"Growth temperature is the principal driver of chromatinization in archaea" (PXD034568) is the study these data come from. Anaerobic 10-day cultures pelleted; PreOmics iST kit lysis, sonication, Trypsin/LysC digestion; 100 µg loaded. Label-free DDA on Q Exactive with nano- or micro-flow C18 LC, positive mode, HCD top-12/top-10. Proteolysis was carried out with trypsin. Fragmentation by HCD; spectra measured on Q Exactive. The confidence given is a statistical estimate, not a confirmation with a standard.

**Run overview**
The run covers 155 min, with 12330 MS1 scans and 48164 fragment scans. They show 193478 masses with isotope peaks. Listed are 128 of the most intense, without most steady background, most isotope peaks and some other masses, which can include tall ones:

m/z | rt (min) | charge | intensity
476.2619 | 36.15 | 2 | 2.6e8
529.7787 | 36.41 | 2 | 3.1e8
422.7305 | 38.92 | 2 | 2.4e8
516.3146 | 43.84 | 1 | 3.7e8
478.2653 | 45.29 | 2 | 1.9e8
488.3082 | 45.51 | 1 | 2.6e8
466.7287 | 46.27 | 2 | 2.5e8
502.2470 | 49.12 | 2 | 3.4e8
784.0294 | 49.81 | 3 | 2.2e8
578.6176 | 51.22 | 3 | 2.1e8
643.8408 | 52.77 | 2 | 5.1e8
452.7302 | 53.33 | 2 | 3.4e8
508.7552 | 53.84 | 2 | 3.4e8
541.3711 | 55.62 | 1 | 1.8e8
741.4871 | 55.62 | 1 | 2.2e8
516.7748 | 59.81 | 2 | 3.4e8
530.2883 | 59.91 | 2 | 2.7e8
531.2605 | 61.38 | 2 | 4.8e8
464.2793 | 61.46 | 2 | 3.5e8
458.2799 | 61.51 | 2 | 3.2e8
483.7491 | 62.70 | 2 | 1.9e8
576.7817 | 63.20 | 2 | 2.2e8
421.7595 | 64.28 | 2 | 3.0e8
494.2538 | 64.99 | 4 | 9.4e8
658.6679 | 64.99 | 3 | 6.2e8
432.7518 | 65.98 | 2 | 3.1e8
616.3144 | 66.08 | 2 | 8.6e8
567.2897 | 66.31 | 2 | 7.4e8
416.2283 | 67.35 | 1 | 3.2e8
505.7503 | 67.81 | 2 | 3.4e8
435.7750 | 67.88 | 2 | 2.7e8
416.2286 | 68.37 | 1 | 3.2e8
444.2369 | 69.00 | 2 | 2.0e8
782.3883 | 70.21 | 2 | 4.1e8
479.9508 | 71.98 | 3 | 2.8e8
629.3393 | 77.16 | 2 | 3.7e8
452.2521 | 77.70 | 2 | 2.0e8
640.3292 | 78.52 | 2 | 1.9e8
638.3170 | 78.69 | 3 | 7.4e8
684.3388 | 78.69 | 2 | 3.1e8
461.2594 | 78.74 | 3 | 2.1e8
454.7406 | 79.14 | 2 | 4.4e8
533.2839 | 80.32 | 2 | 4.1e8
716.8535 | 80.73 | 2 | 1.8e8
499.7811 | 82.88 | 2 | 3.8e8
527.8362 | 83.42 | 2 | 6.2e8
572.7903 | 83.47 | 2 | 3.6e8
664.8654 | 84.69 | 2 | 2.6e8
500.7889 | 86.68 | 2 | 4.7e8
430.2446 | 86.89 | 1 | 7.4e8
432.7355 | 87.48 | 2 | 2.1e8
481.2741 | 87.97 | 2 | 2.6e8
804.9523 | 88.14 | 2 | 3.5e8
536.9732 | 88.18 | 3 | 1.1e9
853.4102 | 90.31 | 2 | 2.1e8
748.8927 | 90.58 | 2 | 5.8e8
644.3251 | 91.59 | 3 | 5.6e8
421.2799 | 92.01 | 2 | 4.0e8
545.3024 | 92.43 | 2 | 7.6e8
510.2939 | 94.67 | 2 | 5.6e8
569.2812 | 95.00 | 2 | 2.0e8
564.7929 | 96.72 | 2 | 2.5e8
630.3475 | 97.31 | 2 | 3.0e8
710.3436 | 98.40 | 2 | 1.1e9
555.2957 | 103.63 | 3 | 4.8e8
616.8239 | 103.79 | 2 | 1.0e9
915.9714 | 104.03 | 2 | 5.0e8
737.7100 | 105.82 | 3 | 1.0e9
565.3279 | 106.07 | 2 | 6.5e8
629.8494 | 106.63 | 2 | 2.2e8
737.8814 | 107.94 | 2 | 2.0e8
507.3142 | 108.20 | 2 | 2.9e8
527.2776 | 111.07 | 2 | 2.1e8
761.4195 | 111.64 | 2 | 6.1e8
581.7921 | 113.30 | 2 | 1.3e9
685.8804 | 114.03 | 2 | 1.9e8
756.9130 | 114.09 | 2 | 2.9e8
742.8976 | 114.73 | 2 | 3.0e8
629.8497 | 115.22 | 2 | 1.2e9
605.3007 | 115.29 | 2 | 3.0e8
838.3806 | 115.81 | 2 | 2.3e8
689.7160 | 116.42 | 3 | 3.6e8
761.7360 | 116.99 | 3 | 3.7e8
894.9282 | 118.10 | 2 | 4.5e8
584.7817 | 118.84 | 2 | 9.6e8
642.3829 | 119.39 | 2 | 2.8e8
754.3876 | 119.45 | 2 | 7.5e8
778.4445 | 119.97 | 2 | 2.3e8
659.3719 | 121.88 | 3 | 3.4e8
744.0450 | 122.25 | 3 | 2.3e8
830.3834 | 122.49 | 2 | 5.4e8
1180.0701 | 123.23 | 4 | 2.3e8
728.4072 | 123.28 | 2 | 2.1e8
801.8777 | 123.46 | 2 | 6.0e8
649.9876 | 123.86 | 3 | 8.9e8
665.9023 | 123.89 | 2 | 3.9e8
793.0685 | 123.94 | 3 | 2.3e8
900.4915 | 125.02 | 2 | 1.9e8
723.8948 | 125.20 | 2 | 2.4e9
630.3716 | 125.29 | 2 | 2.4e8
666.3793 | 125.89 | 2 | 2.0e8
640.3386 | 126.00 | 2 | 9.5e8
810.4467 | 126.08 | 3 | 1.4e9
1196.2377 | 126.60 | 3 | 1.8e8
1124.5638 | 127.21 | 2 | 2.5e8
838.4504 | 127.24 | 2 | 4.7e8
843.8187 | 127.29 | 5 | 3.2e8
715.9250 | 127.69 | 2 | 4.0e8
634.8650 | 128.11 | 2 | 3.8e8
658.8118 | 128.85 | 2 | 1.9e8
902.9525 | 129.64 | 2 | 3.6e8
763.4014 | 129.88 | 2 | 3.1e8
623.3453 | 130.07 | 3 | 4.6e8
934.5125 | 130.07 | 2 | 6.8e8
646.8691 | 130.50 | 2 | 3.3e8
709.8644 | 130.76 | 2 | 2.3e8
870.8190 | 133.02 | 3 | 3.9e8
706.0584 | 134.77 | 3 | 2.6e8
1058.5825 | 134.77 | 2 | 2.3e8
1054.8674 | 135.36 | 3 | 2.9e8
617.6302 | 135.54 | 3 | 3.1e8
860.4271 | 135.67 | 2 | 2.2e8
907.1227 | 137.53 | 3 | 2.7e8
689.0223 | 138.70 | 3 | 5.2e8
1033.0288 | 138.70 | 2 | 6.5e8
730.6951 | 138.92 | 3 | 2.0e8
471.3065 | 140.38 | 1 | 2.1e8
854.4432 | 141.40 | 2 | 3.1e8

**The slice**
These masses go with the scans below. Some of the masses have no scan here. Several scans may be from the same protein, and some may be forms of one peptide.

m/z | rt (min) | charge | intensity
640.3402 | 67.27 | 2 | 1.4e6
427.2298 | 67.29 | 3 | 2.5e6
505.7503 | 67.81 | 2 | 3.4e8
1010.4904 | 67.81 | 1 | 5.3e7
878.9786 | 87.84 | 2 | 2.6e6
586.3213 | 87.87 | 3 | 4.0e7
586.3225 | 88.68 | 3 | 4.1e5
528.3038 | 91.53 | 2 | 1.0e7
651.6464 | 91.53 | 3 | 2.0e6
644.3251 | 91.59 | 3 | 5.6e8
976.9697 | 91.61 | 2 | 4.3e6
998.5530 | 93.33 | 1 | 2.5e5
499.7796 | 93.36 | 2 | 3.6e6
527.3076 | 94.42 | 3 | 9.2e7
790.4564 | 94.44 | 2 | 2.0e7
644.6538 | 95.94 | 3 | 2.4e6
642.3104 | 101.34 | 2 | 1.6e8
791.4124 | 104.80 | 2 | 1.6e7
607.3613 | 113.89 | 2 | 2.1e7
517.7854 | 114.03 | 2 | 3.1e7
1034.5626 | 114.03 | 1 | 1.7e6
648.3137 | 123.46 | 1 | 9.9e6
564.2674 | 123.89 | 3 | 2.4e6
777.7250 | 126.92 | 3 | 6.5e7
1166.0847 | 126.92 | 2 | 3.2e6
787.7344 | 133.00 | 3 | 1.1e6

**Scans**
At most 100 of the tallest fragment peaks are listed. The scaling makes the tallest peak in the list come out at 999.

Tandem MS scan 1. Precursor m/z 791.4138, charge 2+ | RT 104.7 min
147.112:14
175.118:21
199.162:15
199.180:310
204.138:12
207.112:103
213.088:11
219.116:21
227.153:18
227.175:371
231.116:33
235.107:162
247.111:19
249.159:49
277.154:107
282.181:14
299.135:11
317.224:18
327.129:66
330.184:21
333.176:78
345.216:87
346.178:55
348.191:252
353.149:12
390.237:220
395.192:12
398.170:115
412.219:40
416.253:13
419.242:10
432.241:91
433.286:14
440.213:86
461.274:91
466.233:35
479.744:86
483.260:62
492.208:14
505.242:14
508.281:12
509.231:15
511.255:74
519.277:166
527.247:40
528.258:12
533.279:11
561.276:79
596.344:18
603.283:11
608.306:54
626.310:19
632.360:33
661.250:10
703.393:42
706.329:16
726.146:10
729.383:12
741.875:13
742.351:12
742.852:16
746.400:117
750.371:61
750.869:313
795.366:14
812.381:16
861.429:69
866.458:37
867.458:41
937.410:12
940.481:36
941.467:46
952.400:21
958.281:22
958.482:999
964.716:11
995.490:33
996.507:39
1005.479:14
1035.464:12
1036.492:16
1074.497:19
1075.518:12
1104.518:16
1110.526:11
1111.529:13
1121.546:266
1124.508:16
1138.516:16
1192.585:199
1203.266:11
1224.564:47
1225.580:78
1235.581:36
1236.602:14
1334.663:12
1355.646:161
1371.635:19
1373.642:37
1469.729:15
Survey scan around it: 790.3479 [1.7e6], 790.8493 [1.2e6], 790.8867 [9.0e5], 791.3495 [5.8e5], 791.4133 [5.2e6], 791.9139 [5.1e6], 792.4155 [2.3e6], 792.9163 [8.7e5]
First choice: ILYAYPDNLSVGEK [99%]
Fragment annotation:
147.112,y1
199.180,a2
207.112,internal-YA-CO
213.088,internal-PD
227.175,b2
235.107,internal-YA
249.159,internal-LY-CO
277.154,internal-LY
327.129,internal-PDN
333.176,y3
348.191,internal-LYA
390.237,b3
398.170,internal-YAY
432.241,y4
440.213,internal-PDNL
461.274,b4
479.744,y9++
511.255,internal-LYAY
519.277,y5
527.247,internal-PDNLS
561.276,y10++
626.310,internal-PDNLSV
632.360,y6
729.383,y7-NH3
746.400,y7
861.429,y8
958.482,y9
1104.518,y10-NH3
1121.546,y10
1192.585,y11
1355.646,y12

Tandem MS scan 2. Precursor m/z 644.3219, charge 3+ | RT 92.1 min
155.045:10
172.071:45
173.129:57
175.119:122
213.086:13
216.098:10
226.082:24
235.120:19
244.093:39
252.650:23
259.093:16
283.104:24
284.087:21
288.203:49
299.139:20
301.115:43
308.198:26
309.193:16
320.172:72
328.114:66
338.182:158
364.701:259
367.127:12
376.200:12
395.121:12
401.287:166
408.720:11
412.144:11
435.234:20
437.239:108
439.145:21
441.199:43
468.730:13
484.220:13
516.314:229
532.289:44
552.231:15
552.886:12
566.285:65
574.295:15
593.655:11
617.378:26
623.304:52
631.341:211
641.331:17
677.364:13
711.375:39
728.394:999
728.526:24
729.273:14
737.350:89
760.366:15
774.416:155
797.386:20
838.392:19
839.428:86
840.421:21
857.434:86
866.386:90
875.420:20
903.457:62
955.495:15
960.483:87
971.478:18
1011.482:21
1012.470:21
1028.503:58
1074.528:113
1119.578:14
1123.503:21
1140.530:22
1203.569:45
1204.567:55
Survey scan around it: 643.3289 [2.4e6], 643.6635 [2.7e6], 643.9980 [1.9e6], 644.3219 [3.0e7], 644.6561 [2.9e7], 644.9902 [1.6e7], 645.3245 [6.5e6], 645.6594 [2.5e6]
First choice: SIHPPLEEGNEPDDLIR [99%]
Fragment annotation:
172.071,internal-GN
173.129,a2
175.119,y1
213.086,internal-PD
216.098,internal-NE-CO
226.082,internal-NE-H2O
235.120,internal-HP
244.093,internal-NE
259.093,internal-EE
283.104,internal-EGN-H2O
288.203,y2
301.115,internal-EGN
308.198,internal-PPL
320.172,b3-H2O
328.114,internal-PDD
338.182,b3
364.701,y6++
401.287,y3
435.234,b4
437.239,internal-PPLE
441.199,internal-PDDL
516.314,y4
532.289,b5
566.285,internal-PPLEE
623.304,internal-PPLEEG
631.341,y5
728.394,y6
774.416,b7
797.386,y14++
839.428,y7-H2O
857.434,y7
903.457,b8
960.483,b9
971.478,y8
1011.482,y9-NH3
1028.503,y9
1074.528,b10
1203.569,b11
1204.567,b11 iso1

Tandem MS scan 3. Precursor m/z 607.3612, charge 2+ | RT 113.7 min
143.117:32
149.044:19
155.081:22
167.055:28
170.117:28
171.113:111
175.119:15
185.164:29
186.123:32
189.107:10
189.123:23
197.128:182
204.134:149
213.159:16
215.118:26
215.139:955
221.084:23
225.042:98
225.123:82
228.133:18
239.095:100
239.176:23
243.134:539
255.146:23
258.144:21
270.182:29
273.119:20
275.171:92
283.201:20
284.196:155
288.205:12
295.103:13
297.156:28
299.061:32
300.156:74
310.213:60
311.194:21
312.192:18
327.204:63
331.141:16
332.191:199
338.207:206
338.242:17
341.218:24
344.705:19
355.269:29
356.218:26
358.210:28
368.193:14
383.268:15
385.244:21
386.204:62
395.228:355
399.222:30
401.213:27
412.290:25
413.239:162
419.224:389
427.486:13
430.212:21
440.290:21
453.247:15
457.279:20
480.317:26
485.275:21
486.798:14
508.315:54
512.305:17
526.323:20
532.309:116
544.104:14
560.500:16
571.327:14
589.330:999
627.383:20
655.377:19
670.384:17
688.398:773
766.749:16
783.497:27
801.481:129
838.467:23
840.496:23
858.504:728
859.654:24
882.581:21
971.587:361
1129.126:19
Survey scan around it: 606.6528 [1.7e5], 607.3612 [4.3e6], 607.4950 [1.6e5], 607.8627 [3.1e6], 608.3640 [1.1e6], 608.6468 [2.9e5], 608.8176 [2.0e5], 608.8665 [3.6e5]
First choice: no peptide assigned

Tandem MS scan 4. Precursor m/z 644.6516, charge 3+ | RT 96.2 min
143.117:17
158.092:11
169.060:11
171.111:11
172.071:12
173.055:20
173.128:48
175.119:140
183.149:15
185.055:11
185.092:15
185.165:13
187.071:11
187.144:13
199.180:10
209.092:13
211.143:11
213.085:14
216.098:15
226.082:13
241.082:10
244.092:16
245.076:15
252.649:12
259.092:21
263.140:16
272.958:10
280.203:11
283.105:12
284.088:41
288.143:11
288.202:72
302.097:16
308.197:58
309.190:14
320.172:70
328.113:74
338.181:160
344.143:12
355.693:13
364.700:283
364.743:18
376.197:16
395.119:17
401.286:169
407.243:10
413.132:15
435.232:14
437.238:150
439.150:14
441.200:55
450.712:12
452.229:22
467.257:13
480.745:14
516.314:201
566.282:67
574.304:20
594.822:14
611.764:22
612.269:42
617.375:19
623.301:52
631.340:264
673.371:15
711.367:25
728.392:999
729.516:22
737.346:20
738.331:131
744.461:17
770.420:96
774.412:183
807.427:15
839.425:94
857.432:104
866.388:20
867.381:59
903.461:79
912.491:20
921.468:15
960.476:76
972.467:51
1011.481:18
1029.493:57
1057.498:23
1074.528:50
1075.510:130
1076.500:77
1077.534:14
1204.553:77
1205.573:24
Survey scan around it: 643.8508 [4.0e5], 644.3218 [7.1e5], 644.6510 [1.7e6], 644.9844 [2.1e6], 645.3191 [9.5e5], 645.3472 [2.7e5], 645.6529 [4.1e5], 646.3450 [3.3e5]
Relative to scan 2, this peptide measures about 0.99 Da heavier. The peaks in common include scan 2's y1, y2, y3, y4, y5, y6, y6++ and y7. Moved by the same mass: that scan's b10 to 1075.510, b11 to 1204.553, y8 to 972.467, y9 to 1029.493.
First choice: SIHPPLEEGN(deam)EPDDLIR [99%]
Fragment annotation:
158.092,y1-NH3
169.060,internal-EG-H2O
173.055,internal-GN(deam)
173.128,a2
175.119,y1
183.149,internal-PL-CO
185.092,internal-PD-CO
187.071,internal-EG
211.143,internal-PL
213.085,internal-PD
241.082,internal-EE-H2O
245.076,internal-N(deam)E
259.092,internal-EE
284.088,internal-EGN(deam)-H2O
288.202,y2
302.097,internal-EGN(deam)
308.197,internal-PPL
320.172,b3-H2O
328.113,internal-PDD
338.181,b3
344.143,internal-DDL
355.693,y6-H2O++
364.700,y6++
401.286,y3
407.243,a4
435.232,b4
437.238,internal-PPLE
441.200,internal-PDDL
452.229,b8++
480.745,b9++
516.314,y4
566.282,internal-PPLEE
623.301,internal-PPLEEG
631.340,y5
711.367,y6-NH3
728.392,y6
774.412,b7
839.425,y7-H2O
857.432,y7
903.461,b8
960.476,b9
972.467,y8
1011.481,y9-H2O
1029.493,y9
1057.498,b10-H2O
1075.510,b10
1204.553,b11

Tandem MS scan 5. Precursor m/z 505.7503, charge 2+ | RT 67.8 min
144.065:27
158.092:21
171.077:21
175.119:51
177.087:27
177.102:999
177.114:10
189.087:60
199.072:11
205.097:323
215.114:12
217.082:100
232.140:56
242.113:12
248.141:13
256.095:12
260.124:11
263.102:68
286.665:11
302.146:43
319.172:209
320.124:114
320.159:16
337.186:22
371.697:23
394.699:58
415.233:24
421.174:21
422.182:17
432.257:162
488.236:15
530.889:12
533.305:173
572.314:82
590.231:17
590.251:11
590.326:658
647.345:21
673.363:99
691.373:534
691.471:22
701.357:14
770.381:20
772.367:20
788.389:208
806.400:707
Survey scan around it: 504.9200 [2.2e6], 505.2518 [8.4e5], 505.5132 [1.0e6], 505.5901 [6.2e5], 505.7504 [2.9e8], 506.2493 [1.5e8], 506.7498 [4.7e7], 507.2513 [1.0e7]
First choice: GFDTGTLSGR [99%]
Fragment annotation:
158.092,y1-NH3
175.119,y1
177.102,a2
189.087,internal-DT-CO
199.072,internal-DT-H2O
205.097,b2
215.114,y2-NH3
217.082,internal-DT
232.140,y2
242.113,internal-TGT-H2O
260.124,internal-TGT
263.102,internal-FD
302.146,y3-NH3
319.172,y3
320.124,b3
337.186,y7-H2O++
394.699,y8-H2O++
415.233,y4-NH3
421.174,b4
432.257,y4
533.305,y5
572.314,y6-H2O
590.326,y6
673.363,y7-H2O
691.373,y7
788.389,y8-H2O
806.400,y8

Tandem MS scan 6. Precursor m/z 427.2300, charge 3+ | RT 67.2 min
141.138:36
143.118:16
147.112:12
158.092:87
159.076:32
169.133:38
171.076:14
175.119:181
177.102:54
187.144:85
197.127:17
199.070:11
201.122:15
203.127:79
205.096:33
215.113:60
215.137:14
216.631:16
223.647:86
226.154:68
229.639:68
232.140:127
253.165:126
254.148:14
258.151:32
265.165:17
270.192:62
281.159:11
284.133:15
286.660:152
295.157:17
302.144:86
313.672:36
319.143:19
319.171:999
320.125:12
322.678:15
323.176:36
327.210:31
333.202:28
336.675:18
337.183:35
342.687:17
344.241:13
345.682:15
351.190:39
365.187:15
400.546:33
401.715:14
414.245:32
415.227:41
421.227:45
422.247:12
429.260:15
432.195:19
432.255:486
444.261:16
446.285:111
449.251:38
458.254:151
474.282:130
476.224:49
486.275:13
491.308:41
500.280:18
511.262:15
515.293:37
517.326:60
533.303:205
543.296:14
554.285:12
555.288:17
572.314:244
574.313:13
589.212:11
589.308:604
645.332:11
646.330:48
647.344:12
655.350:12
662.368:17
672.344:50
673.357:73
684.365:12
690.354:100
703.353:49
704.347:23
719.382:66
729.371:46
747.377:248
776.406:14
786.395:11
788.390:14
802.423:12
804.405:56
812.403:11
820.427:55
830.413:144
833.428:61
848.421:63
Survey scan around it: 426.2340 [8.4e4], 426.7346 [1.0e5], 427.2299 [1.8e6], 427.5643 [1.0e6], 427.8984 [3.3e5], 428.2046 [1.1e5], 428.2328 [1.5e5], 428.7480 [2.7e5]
Against scan 5, this peptide measures about 269.18 Da heavier. Recurring here: that scan's y1, y2, y3, y4 and y5. Shifted by that mass: that scan's b2 to 474.282 (b4 here), b3 to 589.308 (b5 here), b4 to 690.354 (b6 here).
First choice: IRGFDTGTLSGR [99%]
Fragment annotation:
158.092,y1-NH3
159.076,internal-TG
175.119,y1
177.102,internal-GF-CO
187.144,internal-TL-CO
197.127,internal-TL-H2O
201.122,internal-LS
205.096,internal-GF
215.113,y2-NH3
215.137,internal-TL
216.631,y4++
232.140,y2
253.165,b2-NH3
258.151,y5-H2O++
270.192,b2
286.660,y6-H2O++
295.157,b5++
302.144,y3-NH3
319.171,y3
320.125,internal-GFD
327.210,b3
336.675,b6-H2O++
337.183,y7-H2O++
345.682,b6++
365.187,b7-H2O++
414.245,y4-H2O
415.227,y4-NH3
421.227,prec-H2O+++
432.255,y4
446.285,a4
474.282,b4
476.224,internal-RGFD
515.293,y5-H2O
533.303,y5
572.314,y6-H2O
589.308,b5
672.344,b6-H2O
673.357,y7-H2O
690.354,b6
719.382,a7
729.371,b7-H2O
747.377,b7
788.390,y8-H2O
820.427,a8
830.413,b8-H2O
848.421,b8

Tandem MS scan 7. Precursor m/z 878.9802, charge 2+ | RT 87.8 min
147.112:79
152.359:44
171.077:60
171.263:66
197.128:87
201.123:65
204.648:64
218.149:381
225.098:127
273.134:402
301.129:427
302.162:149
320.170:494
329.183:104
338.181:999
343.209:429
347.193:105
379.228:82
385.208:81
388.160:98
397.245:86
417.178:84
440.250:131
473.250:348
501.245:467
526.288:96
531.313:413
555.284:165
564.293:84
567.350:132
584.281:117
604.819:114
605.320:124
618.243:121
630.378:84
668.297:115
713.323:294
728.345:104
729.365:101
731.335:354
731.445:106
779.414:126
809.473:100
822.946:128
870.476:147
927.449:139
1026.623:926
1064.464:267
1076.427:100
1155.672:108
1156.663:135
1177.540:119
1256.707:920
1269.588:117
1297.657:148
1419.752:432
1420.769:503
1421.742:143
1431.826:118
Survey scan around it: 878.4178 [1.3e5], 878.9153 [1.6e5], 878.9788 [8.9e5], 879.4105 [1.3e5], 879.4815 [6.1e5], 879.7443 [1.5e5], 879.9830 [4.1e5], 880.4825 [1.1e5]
First choice: ISHYTEPVVTVALEAK [99%]
Fragment annotation:
147.112,y1
197.128,internal-PV
201.123,b2
218.149,y2
225.098,internal-SH
273.134,internal-HY-CO
301.129,internal-HY
320.170,b3-H2O
329.183,y3-H2O
338.181,b3
347.193,y3
385.208,internal-ALEA
388.160,internal-SHY
397.245,internal-PVVT
473.250,a4
501.245,b4
531.313,y5
555.284,b10-H2O++
564.293,b10++
567.350,internal-PVVTVA
584.281,b5-H2O
604.819,b11-H2O++
605.320,b11-H2O++ iso1
630.378,y6
713.323,b6-H2O
731.335,b6
870.476,prec-NH3++
927.449,b8
1026.623,y10
1155.672,y11
1256.707,y12
1297.657,b12
1419.752,y13

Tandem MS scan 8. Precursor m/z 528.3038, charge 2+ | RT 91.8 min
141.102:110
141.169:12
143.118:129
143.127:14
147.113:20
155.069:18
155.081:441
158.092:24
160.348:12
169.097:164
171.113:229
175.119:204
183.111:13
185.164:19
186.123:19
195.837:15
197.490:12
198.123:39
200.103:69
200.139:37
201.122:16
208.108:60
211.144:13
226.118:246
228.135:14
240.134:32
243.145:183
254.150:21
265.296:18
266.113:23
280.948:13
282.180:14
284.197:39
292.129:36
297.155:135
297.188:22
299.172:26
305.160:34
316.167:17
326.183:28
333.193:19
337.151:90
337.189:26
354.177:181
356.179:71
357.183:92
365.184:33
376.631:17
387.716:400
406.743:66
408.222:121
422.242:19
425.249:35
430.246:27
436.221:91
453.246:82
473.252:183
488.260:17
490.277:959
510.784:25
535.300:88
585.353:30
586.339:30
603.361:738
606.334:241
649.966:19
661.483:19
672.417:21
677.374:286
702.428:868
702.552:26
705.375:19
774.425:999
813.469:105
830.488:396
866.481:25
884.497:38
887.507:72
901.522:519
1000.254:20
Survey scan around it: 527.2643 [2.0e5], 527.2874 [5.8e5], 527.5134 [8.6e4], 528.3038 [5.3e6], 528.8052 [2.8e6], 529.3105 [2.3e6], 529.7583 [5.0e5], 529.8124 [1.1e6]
First choice: GPAQVIPAFR [99%]
Fragment annotation:
141.102,internal-PA-CO
155.081,b2
158.092,y1-NH3
169.097,internal-PA
175.119,y1
198.123,a3
200.103,internal-AQ
200.139,internal-QV-CO
208.108,b3-H2O
211.144,internal-IP
226.118,b3
228.135,internal-QV
282.180,internal-IPA
297.155,internal-PAQ
299.172,internal-AQV
305.160,y2-NH3
316.167,internal-PAF
326.183,a4
337.151,b4-NH3
354.177,b4
425.249,a5
436.221,b5-NH3
453.246,b5
473.252,y4-NH3
490.277,y4
586.339,y5-NH3
603.361,y5
702.428,y6
830.488,y7
884.497,y8-NH3
901.522,y8

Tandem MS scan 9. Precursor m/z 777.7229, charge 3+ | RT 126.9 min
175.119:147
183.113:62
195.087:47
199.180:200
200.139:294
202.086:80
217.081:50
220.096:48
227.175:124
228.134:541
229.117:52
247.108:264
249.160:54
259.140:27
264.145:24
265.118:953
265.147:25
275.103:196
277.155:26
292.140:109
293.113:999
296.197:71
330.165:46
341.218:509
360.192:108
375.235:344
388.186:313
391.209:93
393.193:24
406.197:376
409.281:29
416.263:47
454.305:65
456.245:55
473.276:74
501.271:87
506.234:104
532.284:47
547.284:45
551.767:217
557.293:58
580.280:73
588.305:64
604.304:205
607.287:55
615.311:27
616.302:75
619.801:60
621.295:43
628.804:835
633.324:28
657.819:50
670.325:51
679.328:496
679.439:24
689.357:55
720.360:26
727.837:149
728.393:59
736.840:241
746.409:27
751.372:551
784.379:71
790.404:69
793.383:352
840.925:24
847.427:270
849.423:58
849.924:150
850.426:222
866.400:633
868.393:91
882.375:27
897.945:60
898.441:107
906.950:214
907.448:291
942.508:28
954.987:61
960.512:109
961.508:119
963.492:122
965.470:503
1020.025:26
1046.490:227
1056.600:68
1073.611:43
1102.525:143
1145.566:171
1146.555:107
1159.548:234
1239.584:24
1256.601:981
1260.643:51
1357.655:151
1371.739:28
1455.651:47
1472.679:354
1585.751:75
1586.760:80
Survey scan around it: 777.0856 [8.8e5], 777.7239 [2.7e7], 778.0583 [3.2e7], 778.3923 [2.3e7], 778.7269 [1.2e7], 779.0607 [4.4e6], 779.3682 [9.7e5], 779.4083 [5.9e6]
First choice: EYLINLIDTPGHVDFGGDVTR [99%]
Fragment annotation:
175.119,y1
195.087,internal-GH
199.180,internal-LI-CO
200.139,internal-IN-CO
217.081,internal-DT
227.175,internal-LI
228.134,internal-IN
229.117,internal-ID
249.160,internal-YL-CO
259.140,y2-NH3
265.118,a2
275.103,b2-H2O
277.155,internal-YL
292.140,internal-PGH
293.113,b2
330.165,internal-IDT
341.218,internal-LIN
375.235,y3
388.186,b3-H2O
391.209,internal-PGHV
406.197,b3
454.305,internal-LINL
456.245,internal-NLID
501.271,b4-H2O
506.234,internal-PGHVD
547.284,y5
551.767,y10++
580.280,y11++
604.304,y6
615.311,b5-H2O
616.302,b5-NH3
619.801,y12-H2O++
628.804,y12++
633.324,b5
670.325,y13-H2O++
679.328,y13++
727.837,y14-H2O++
728.393,b6-H2O
736.840,y14++
746.409,b6
751.372,y7
784.379,y15-H2O++
793.383,y15++
840.925,y16-H2O++
849.924,y16++
850.426,y16++ iso1
866.400,y8
897.945,y17-H2O++
898.441,y17-NH3++
906.950,y17++
907.448,y17++ iso1
963.492,y18++
965.470,y9
1020.025,y19++
1102.525,y10
1159.548,y11
1239.584,y12-NH3
1256.601,y12
1357.655,y13
1455.651,y14-NH3
1472.679,y14
1585.751,y15
1586.760,y15 iso1

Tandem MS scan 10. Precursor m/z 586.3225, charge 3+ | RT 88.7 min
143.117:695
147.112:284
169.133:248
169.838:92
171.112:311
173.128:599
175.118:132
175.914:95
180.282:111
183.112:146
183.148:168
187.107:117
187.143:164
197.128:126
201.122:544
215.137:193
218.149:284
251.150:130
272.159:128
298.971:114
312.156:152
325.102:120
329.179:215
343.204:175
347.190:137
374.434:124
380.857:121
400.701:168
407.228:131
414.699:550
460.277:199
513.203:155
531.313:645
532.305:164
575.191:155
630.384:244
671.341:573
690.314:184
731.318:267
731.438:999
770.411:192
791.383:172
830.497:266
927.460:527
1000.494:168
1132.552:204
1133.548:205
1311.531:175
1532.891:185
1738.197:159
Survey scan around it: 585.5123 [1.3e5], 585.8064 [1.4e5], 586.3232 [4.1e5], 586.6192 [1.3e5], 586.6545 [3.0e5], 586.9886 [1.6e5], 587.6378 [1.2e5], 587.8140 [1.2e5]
The same neutral mass as scan 7, at another charge. Shared peaks include scan 7's b2, b8, y1, y2, y3, y5 and y6.
First choice: ISHYTEPVVTVALEAK [99%]
Fragment annotation:
143.117,internal-VA-CO
147.112,y1
169.133,internal-PV-CO
171.112,internal-VA
173.128,a2
183.112,b2-H2O
197.128,internal-PV
201.122,b2
218.149,y2
272.159,internal-TVA
329.179,y3-H2O
347.190,y3
414.699,b7++
460.277,y4
531.313,y5
630.384,y6
731.438,y7
770.411,b14++
830.497,y8
927.460,b8

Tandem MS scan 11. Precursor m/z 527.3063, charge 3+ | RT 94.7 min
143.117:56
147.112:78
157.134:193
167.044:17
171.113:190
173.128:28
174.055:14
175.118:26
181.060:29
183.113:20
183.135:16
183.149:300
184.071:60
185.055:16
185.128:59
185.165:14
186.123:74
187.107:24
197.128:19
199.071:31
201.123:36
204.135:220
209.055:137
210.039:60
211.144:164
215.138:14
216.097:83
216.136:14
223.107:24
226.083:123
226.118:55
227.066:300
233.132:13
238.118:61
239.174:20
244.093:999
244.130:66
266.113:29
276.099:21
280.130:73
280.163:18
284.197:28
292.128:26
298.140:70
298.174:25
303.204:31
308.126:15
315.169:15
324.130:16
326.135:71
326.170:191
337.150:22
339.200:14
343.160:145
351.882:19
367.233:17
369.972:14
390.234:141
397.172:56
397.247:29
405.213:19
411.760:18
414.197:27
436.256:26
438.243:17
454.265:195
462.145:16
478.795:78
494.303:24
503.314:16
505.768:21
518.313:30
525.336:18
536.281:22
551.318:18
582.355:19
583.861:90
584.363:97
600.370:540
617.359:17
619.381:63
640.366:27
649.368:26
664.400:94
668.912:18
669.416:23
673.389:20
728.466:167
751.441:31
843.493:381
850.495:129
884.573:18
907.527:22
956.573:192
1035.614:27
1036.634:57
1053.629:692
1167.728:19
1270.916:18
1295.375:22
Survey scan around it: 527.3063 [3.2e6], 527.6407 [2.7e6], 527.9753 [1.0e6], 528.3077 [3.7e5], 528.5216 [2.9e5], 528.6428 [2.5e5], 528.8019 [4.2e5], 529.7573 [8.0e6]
First choice: DQVAIPLDKPISVGK [99%]
Fragment annotation:
143.117,internal-VA-CO
147.112,y1
157.134,internal-AI-CO
171.113,internal-VA
173.128,internal-IS-CO
183.113,internal-IS-H2O
183.149,internal-IP-CO
185.128,internal-AI
186.123,y2-H2O
187.107,y2-NH3
201.123,internal-IS
204.135,y2
211.144,internal-IP
216.097,a2
216.136,internal-DK-CO
226.083,b2-H2O
227.066,b2-NH3
244.093,b2
244.130,internal-DK
280.163,internal-PIS-H2O
284.197,internal-VAI
298.174,internal-PIS
303.204,y3
315.169,a3
326.135,b3-NH3
326.170,internal-PLD
343.160,b3
390.234,y4
397.172,b4-NH3
397.247,internal-PISV
414.197,b4
454.265,internal-PLDK
478.795,y9++
503.314,y5
518.313,y10-H2O++
551.318,internal-PLDKP
582.355,y6-H2O
583.861,y11++
584.363,y11++ iso1
600.370,y6
619.381,y12++
664.400,internal-PLDKPI
668.912,y13++
669.416,y13++ iso1
728.466,y7
843.493,y8
956.573,y9
1035.614,y10-H2O
1053.629,y10

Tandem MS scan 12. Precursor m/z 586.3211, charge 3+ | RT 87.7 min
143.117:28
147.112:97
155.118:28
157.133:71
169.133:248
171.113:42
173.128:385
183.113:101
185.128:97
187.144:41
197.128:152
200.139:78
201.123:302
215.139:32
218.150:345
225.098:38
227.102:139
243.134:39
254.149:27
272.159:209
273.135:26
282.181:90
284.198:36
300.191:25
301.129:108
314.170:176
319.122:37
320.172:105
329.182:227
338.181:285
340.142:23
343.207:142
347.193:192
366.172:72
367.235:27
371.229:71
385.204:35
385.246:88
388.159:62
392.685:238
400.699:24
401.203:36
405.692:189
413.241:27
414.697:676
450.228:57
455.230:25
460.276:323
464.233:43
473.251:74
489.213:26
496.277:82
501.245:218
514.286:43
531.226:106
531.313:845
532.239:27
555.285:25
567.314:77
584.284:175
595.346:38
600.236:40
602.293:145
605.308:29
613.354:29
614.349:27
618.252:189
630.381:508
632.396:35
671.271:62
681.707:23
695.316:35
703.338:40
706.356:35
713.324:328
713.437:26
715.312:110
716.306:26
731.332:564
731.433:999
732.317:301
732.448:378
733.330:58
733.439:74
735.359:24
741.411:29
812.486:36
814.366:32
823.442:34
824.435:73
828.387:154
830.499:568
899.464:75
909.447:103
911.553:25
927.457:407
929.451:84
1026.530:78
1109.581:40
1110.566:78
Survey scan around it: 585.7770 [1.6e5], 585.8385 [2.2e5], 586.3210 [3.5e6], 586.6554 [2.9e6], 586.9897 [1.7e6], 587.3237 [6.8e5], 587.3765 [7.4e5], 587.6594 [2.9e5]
The same precursor as scan 10. The peaks in common include scan 10's y1, y2, y3, y4, y5, y6, y7 and y8.
First choice: ISHYTEPVVTVALEAK [99%]
Fragment annotation:
143.117,internal-VA-CO
147.112,y1
157.133,internal-AL-CO
169.133,internal-PV-CO
171.113,internal-VA
173.128,a2
183.113,b2-H2O
185.128,internal-AL
197.128,internal-PV
200.139,y2-H2O
201.123,b2
215.139,internal-LE-CO
218.150,y2
225.098,internal-SH
227.102,internal-EP
243.134,internal-LE
254.149,internal-TVA-H2O
272.159,internal-TVA
273.135,internal-HY-CO
282.181,internal-VVT-H2O
284.198,internal-VAL
300.191,internal-VVT
301.129,internal-HY
314.170,internal-ALE
320.172,b3-H2O
329.182,y3-H2O
338.181,b3
347.193,y3
366.172,b6++
371.229,internal-VTVA
385.246,internal-TVAL
388.159,internal-SHY
405.692,b7-H2O++
413.241,internal-VALE
414.697,b7++
455.230,b8-H2O++
460.276,y4
464.233,b8++
473.251,a4
501.245,b4
514.286,y5-NH3
531.313,y5
555.285,b10-H2O++
584.284,b5-H2O
602.293,b5
613.354,y6-NH3
630.381,y6
703.338,a6
713.324,b6-H2O
731.332,b6
731.433,y7
812.486,y8-H2O
828.387,b7
830.499,y8
899.464,a8
909.447,b8-H2O
911.553,y9-H2O
927.457,b8
1026.530,b9

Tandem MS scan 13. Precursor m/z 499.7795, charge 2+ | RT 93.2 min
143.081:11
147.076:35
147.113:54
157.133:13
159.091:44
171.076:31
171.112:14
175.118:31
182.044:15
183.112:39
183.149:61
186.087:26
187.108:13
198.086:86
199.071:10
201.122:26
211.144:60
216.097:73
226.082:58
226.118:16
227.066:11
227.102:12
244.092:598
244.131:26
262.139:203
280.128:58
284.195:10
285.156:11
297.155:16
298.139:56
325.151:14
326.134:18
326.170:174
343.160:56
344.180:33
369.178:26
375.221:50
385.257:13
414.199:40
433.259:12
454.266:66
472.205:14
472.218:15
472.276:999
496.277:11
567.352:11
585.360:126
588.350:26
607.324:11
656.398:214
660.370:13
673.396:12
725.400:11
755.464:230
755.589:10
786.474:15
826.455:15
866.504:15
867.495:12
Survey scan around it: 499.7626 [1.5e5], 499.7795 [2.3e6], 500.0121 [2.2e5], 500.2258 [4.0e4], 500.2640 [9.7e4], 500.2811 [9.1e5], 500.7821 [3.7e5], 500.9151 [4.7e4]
Against scan 11, this peptide measures about 581.35 Da lighter. Shared peaks include that scan's b2, b3, b4 and y1. Moved by the same mass: that scan's y8 to 262.139 (y2 here), y9 to 375.221 (y3 here), y10 to 472.276 (y4 here).
First choice: DQVAIPLDK [99%]
Fragment annotation:
147.113,y1
171.112,internal-VA
183.149,internal-IP-CO
211.144,internal-IP
216.097,a2
226.082,b2-H2O
227.066,b2-NH3
244.092,b2
244.131,y2-H2O
262.139,y2
284.195,internal-VAI
325.151,b3-H2O
326.134,b3-NH3
326.170,internal-PLD
343.160,b3
375.221,y3
414.199,b4
433.259,y8-H2O++
454.266,y4-H2O
472.276,y4
567.352,y5-H2O
585.360,y5
656.398,y6
755.464,y7
866.504,y8-NH3

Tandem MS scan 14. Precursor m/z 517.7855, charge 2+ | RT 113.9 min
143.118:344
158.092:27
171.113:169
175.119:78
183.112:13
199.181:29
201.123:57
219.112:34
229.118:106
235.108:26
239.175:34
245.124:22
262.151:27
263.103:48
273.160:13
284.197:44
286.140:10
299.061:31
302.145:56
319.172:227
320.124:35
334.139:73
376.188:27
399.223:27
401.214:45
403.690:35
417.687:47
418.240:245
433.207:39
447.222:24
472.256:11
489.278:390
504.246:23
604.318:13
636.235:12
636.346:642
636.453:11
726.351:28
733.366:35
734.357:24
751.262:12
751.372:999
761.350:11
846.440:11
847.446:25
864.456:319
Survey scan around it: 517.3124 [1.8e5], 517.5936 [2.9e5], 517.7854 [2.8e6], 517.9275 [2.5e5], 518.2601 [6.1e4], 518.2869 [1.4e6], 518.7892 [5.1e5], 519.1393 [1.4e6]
First choice: GIIDLNFSR [98%]
Fragment annotation:
143.118,a2
158.092,y1-NH3
171.113,b2
175.119,y1
201.123,internal-ID-CO
229.118,internal-ID
235.108,internal-FS
245.124,y2-NH3
262.151,y2
284.197,b3
376.188,y6++
399.223,b4
489.278,y8++
636.346,y5
733.366,y6-H2O
751.372,y6
846.440,y7-H2O
864.456,y7

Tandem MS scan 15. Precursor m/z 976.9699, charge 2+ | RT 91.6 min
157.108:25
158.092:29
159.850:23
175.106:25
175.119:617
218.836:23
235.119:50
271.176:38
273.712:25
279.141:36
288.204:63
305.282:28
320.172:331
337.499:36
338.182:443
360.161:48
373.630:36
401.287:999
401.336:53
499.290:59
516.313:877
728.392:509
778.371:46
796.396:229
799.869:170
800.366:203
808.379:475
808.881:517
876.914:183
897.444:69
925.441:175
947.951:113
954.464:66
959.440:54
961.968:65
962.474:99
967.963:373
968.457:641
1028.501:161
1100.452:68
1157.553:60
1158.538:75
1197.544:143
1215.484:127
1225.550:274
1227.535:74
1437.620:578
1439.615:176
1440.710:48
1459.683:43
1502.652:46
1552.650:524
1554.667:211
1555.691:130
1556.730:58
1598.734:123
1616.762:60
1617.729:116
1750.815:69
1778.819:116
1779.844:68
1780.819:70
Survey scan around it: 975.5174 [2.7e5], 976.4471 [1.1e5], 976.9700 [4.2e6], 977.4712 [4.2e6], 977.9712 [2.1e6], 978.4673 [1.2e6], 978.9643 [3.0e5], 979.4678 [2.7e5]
Against scan 2, the neutral mass is about 21.98 Da heavier. Recurring here: that scan's b3, y1, y2, y3, y4, y6 and y9. Moved by the same mass, divided by the ion's charge: scan 2's b7 to 796.396, b8 to 925.441, b11 to 1225.550, y14++ to 808.379.
First choice: SIHPPLEEGNEPDDLIR with a sodium ion in place of a proton (+21.982 Da) (unlocalised) [90%]
Fragment annotation:
157.108,y1-H2O
158.092,y1-NH3
175.119,y1
235.119,internal-HP
271.176,y2-NH3
288.204,y2
320.172,b3-H2O
338.182,b3
401.287,y3
499.290,y4-NH3
516.313,y4
728.392,y6
796.396,b7
799.869,y14-NH3++
800.366,y14-NH3++ iso1
808.379,y14++
808.881,y14++ iso1
876.914,y15++
897.444,a8
925.441,b8
954.464,y8-NH3
967.963,prec-H2O++
968.457,prec-NH3++
1028.501,y9
1157.553,y10
1197.544,a11
1225.550,b11
1437.620,b13
1552.650,b14
1598.734,y14-NH3
1750.815,a16
1778.819,b16

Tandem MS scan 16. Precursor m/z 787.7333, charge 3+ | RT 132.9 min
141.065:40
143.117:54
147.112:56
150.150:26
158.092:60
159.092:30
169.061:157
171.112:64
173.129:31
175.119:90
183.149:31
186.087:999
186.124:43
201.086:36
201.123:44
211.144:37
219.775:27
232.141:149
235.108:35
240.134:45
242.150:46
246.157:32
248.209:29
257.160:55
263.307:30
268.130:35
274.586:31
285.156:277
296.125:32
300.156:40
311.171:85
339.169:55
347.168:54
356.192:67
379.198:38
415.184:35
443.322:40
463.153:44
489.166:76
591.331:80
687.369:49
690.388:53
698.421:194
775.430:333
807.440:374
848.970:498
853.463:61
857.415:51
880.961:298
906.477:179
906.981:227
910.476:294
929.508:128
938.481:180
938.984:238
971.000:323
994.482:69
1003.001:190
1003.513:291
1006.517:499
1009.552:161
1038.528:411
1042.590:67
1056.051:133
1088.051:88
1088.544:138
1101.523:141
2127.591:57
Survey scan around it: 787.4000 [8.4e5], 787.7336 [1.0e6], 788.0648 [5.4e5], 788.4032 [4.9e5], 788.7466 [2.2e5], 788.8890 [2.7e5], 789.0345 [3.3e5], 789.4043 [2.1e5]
First choice: ANVTLGSPLDAFYRVNNFSM(ox)K via the M+1 peak [40%]
Fragment annotation:
147.112,y1
158.092,a2
169.061,b2-NH3
186.087,b2
257.160,a3
268.130,b3-NH3
285.156,b3
300.156,internal-LDA
853.463,b9
994.482,y8-NH3
1006.517,y18-CH4SO++
1038.528,y18++
1056.051,y19-CH4SO++
1088.051,y19++
1088.544,y19++ iso1

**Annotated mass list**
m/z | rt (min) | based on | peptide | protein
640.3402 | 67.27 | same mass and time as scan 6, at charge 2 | IRGFDTGTLSGR | Methyl-coenzyme M reductase subunit gamma (R9T7E3)
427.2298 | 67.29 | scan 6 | IRGFDTGTLSGR | Methyl-coenzyme M reductase subunit gamma (R9T7E3)
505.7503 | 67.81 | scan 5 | GFDTGTLSGR | Methyl-coenzyme M reductase subunit gamma (R9T7E3)
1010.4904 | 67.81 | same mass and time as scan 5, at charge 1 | GFDTGTLSGR | Methyl-coenzyme M reductase subunit gamma (R9T7E3)
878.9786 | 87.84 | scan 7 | ISHYTEPVVTVALEAK | fusA
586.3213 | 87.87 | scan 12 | ISHYTEPVVTVALEAK | fusA
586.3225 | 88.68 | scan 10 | ISHYTEPVVTVALEAK | fusA
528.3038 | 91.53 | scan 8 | GPAQVIPAFR | fusA
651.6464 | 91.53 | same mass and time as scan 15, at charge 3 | SIHPPLEEGNEPDDLIR with a sodium ion in place of a proton (+21.982 Da) (unlocalised) | Methyl-coenzyme M reductase subunit gamma (R9T7E3)
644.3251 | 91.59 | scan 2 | SIHPPLEEGNEPDDLIR | Methyl-coenzyme M reductase subunit gamma (R9T7E3)
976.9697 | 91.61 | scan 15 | SIHPPLEEGNEPDDLIR with a sodium ion in place of a proton (+21.982 Da) (unlocalised) | Methyl-coenzyme M reductase subunit gamma (R9T7E3)
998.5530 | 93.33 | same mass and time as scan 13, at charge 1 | DQVAIPLDK | Methyl-coenzyme M reductase subunit gamma (R9T7E3)
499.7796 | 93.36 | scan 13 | DQVAIPLDK | Methyl-coenzyme M reductase subunit gamma (R9T7E3)
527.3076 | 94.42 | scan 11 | DQVAIPLDKPISVGK | Methyl-coenzyme M reductase subunit gamma (R9T7E3)
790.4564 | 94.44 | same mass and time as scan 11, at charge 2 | DQVAIPLDKPISVGK | Methyl-coenzyme M reductase subunit gamma (R9T7E3)
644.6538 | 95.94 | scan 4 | SIHPPLEEGN(deam)EPDDLIR | Methyl-coenzyme M reductase subunit gamma (R9T7E3)
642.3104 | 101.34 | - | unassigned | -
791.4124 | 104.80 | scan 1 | ILYAYPDNLSVGEK | Methyl coenzyme M reductase system, component A2 (R9T5K5)
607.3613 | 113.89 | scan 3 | unassigned | -
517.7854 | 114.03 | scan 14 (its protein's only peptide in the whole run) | GIIDLNFSR | peptidylprolyl isomerase (A0A1N5VTK7) (rests on one peptide)
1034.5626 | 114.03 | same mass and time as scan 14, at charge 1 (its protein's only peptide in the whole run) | GIIDLNFSR | peptidylprolyl isomerase (A0A1N5VTK7) (rests on one peptide)
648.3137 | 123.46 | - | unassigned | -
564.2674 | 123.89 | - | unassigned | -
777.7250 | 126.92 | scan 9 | EYLINLIDTPGHVDFGGDVTR | fusA
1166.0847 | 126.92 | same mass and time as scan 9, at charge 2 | EYLINLIDTPGHVDFGGDVTR | fusA
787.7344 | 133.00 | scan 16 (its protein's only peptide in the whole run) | ANVTLGSPLDAFYRVNNFSM(ox)K via the M+1 peak (only a guess) | Lhr-like helicase (R9TCJ6), if the peptide is right (rests on one peptide)

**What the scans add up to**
- Scans 2, 4, 5, 6, 11, 13 and 15: 5 peptides of Methyl-coenzyme M reductase subunit gamma (MMINT_15650, R9T7E3, Methanomassiliicoccus intestinalis). These scans cover residues 54-70, 112-123 and 192-206 of its 257 residues.
- Scans 7, 8, 9, 10 and 12: 3 peptides of Elongation factor 2 (fusA, R9T763, Methanomassiliicoccus intestinalis). These scans cover residues 87-107, 384-399 and 601-610 of its 732 residues.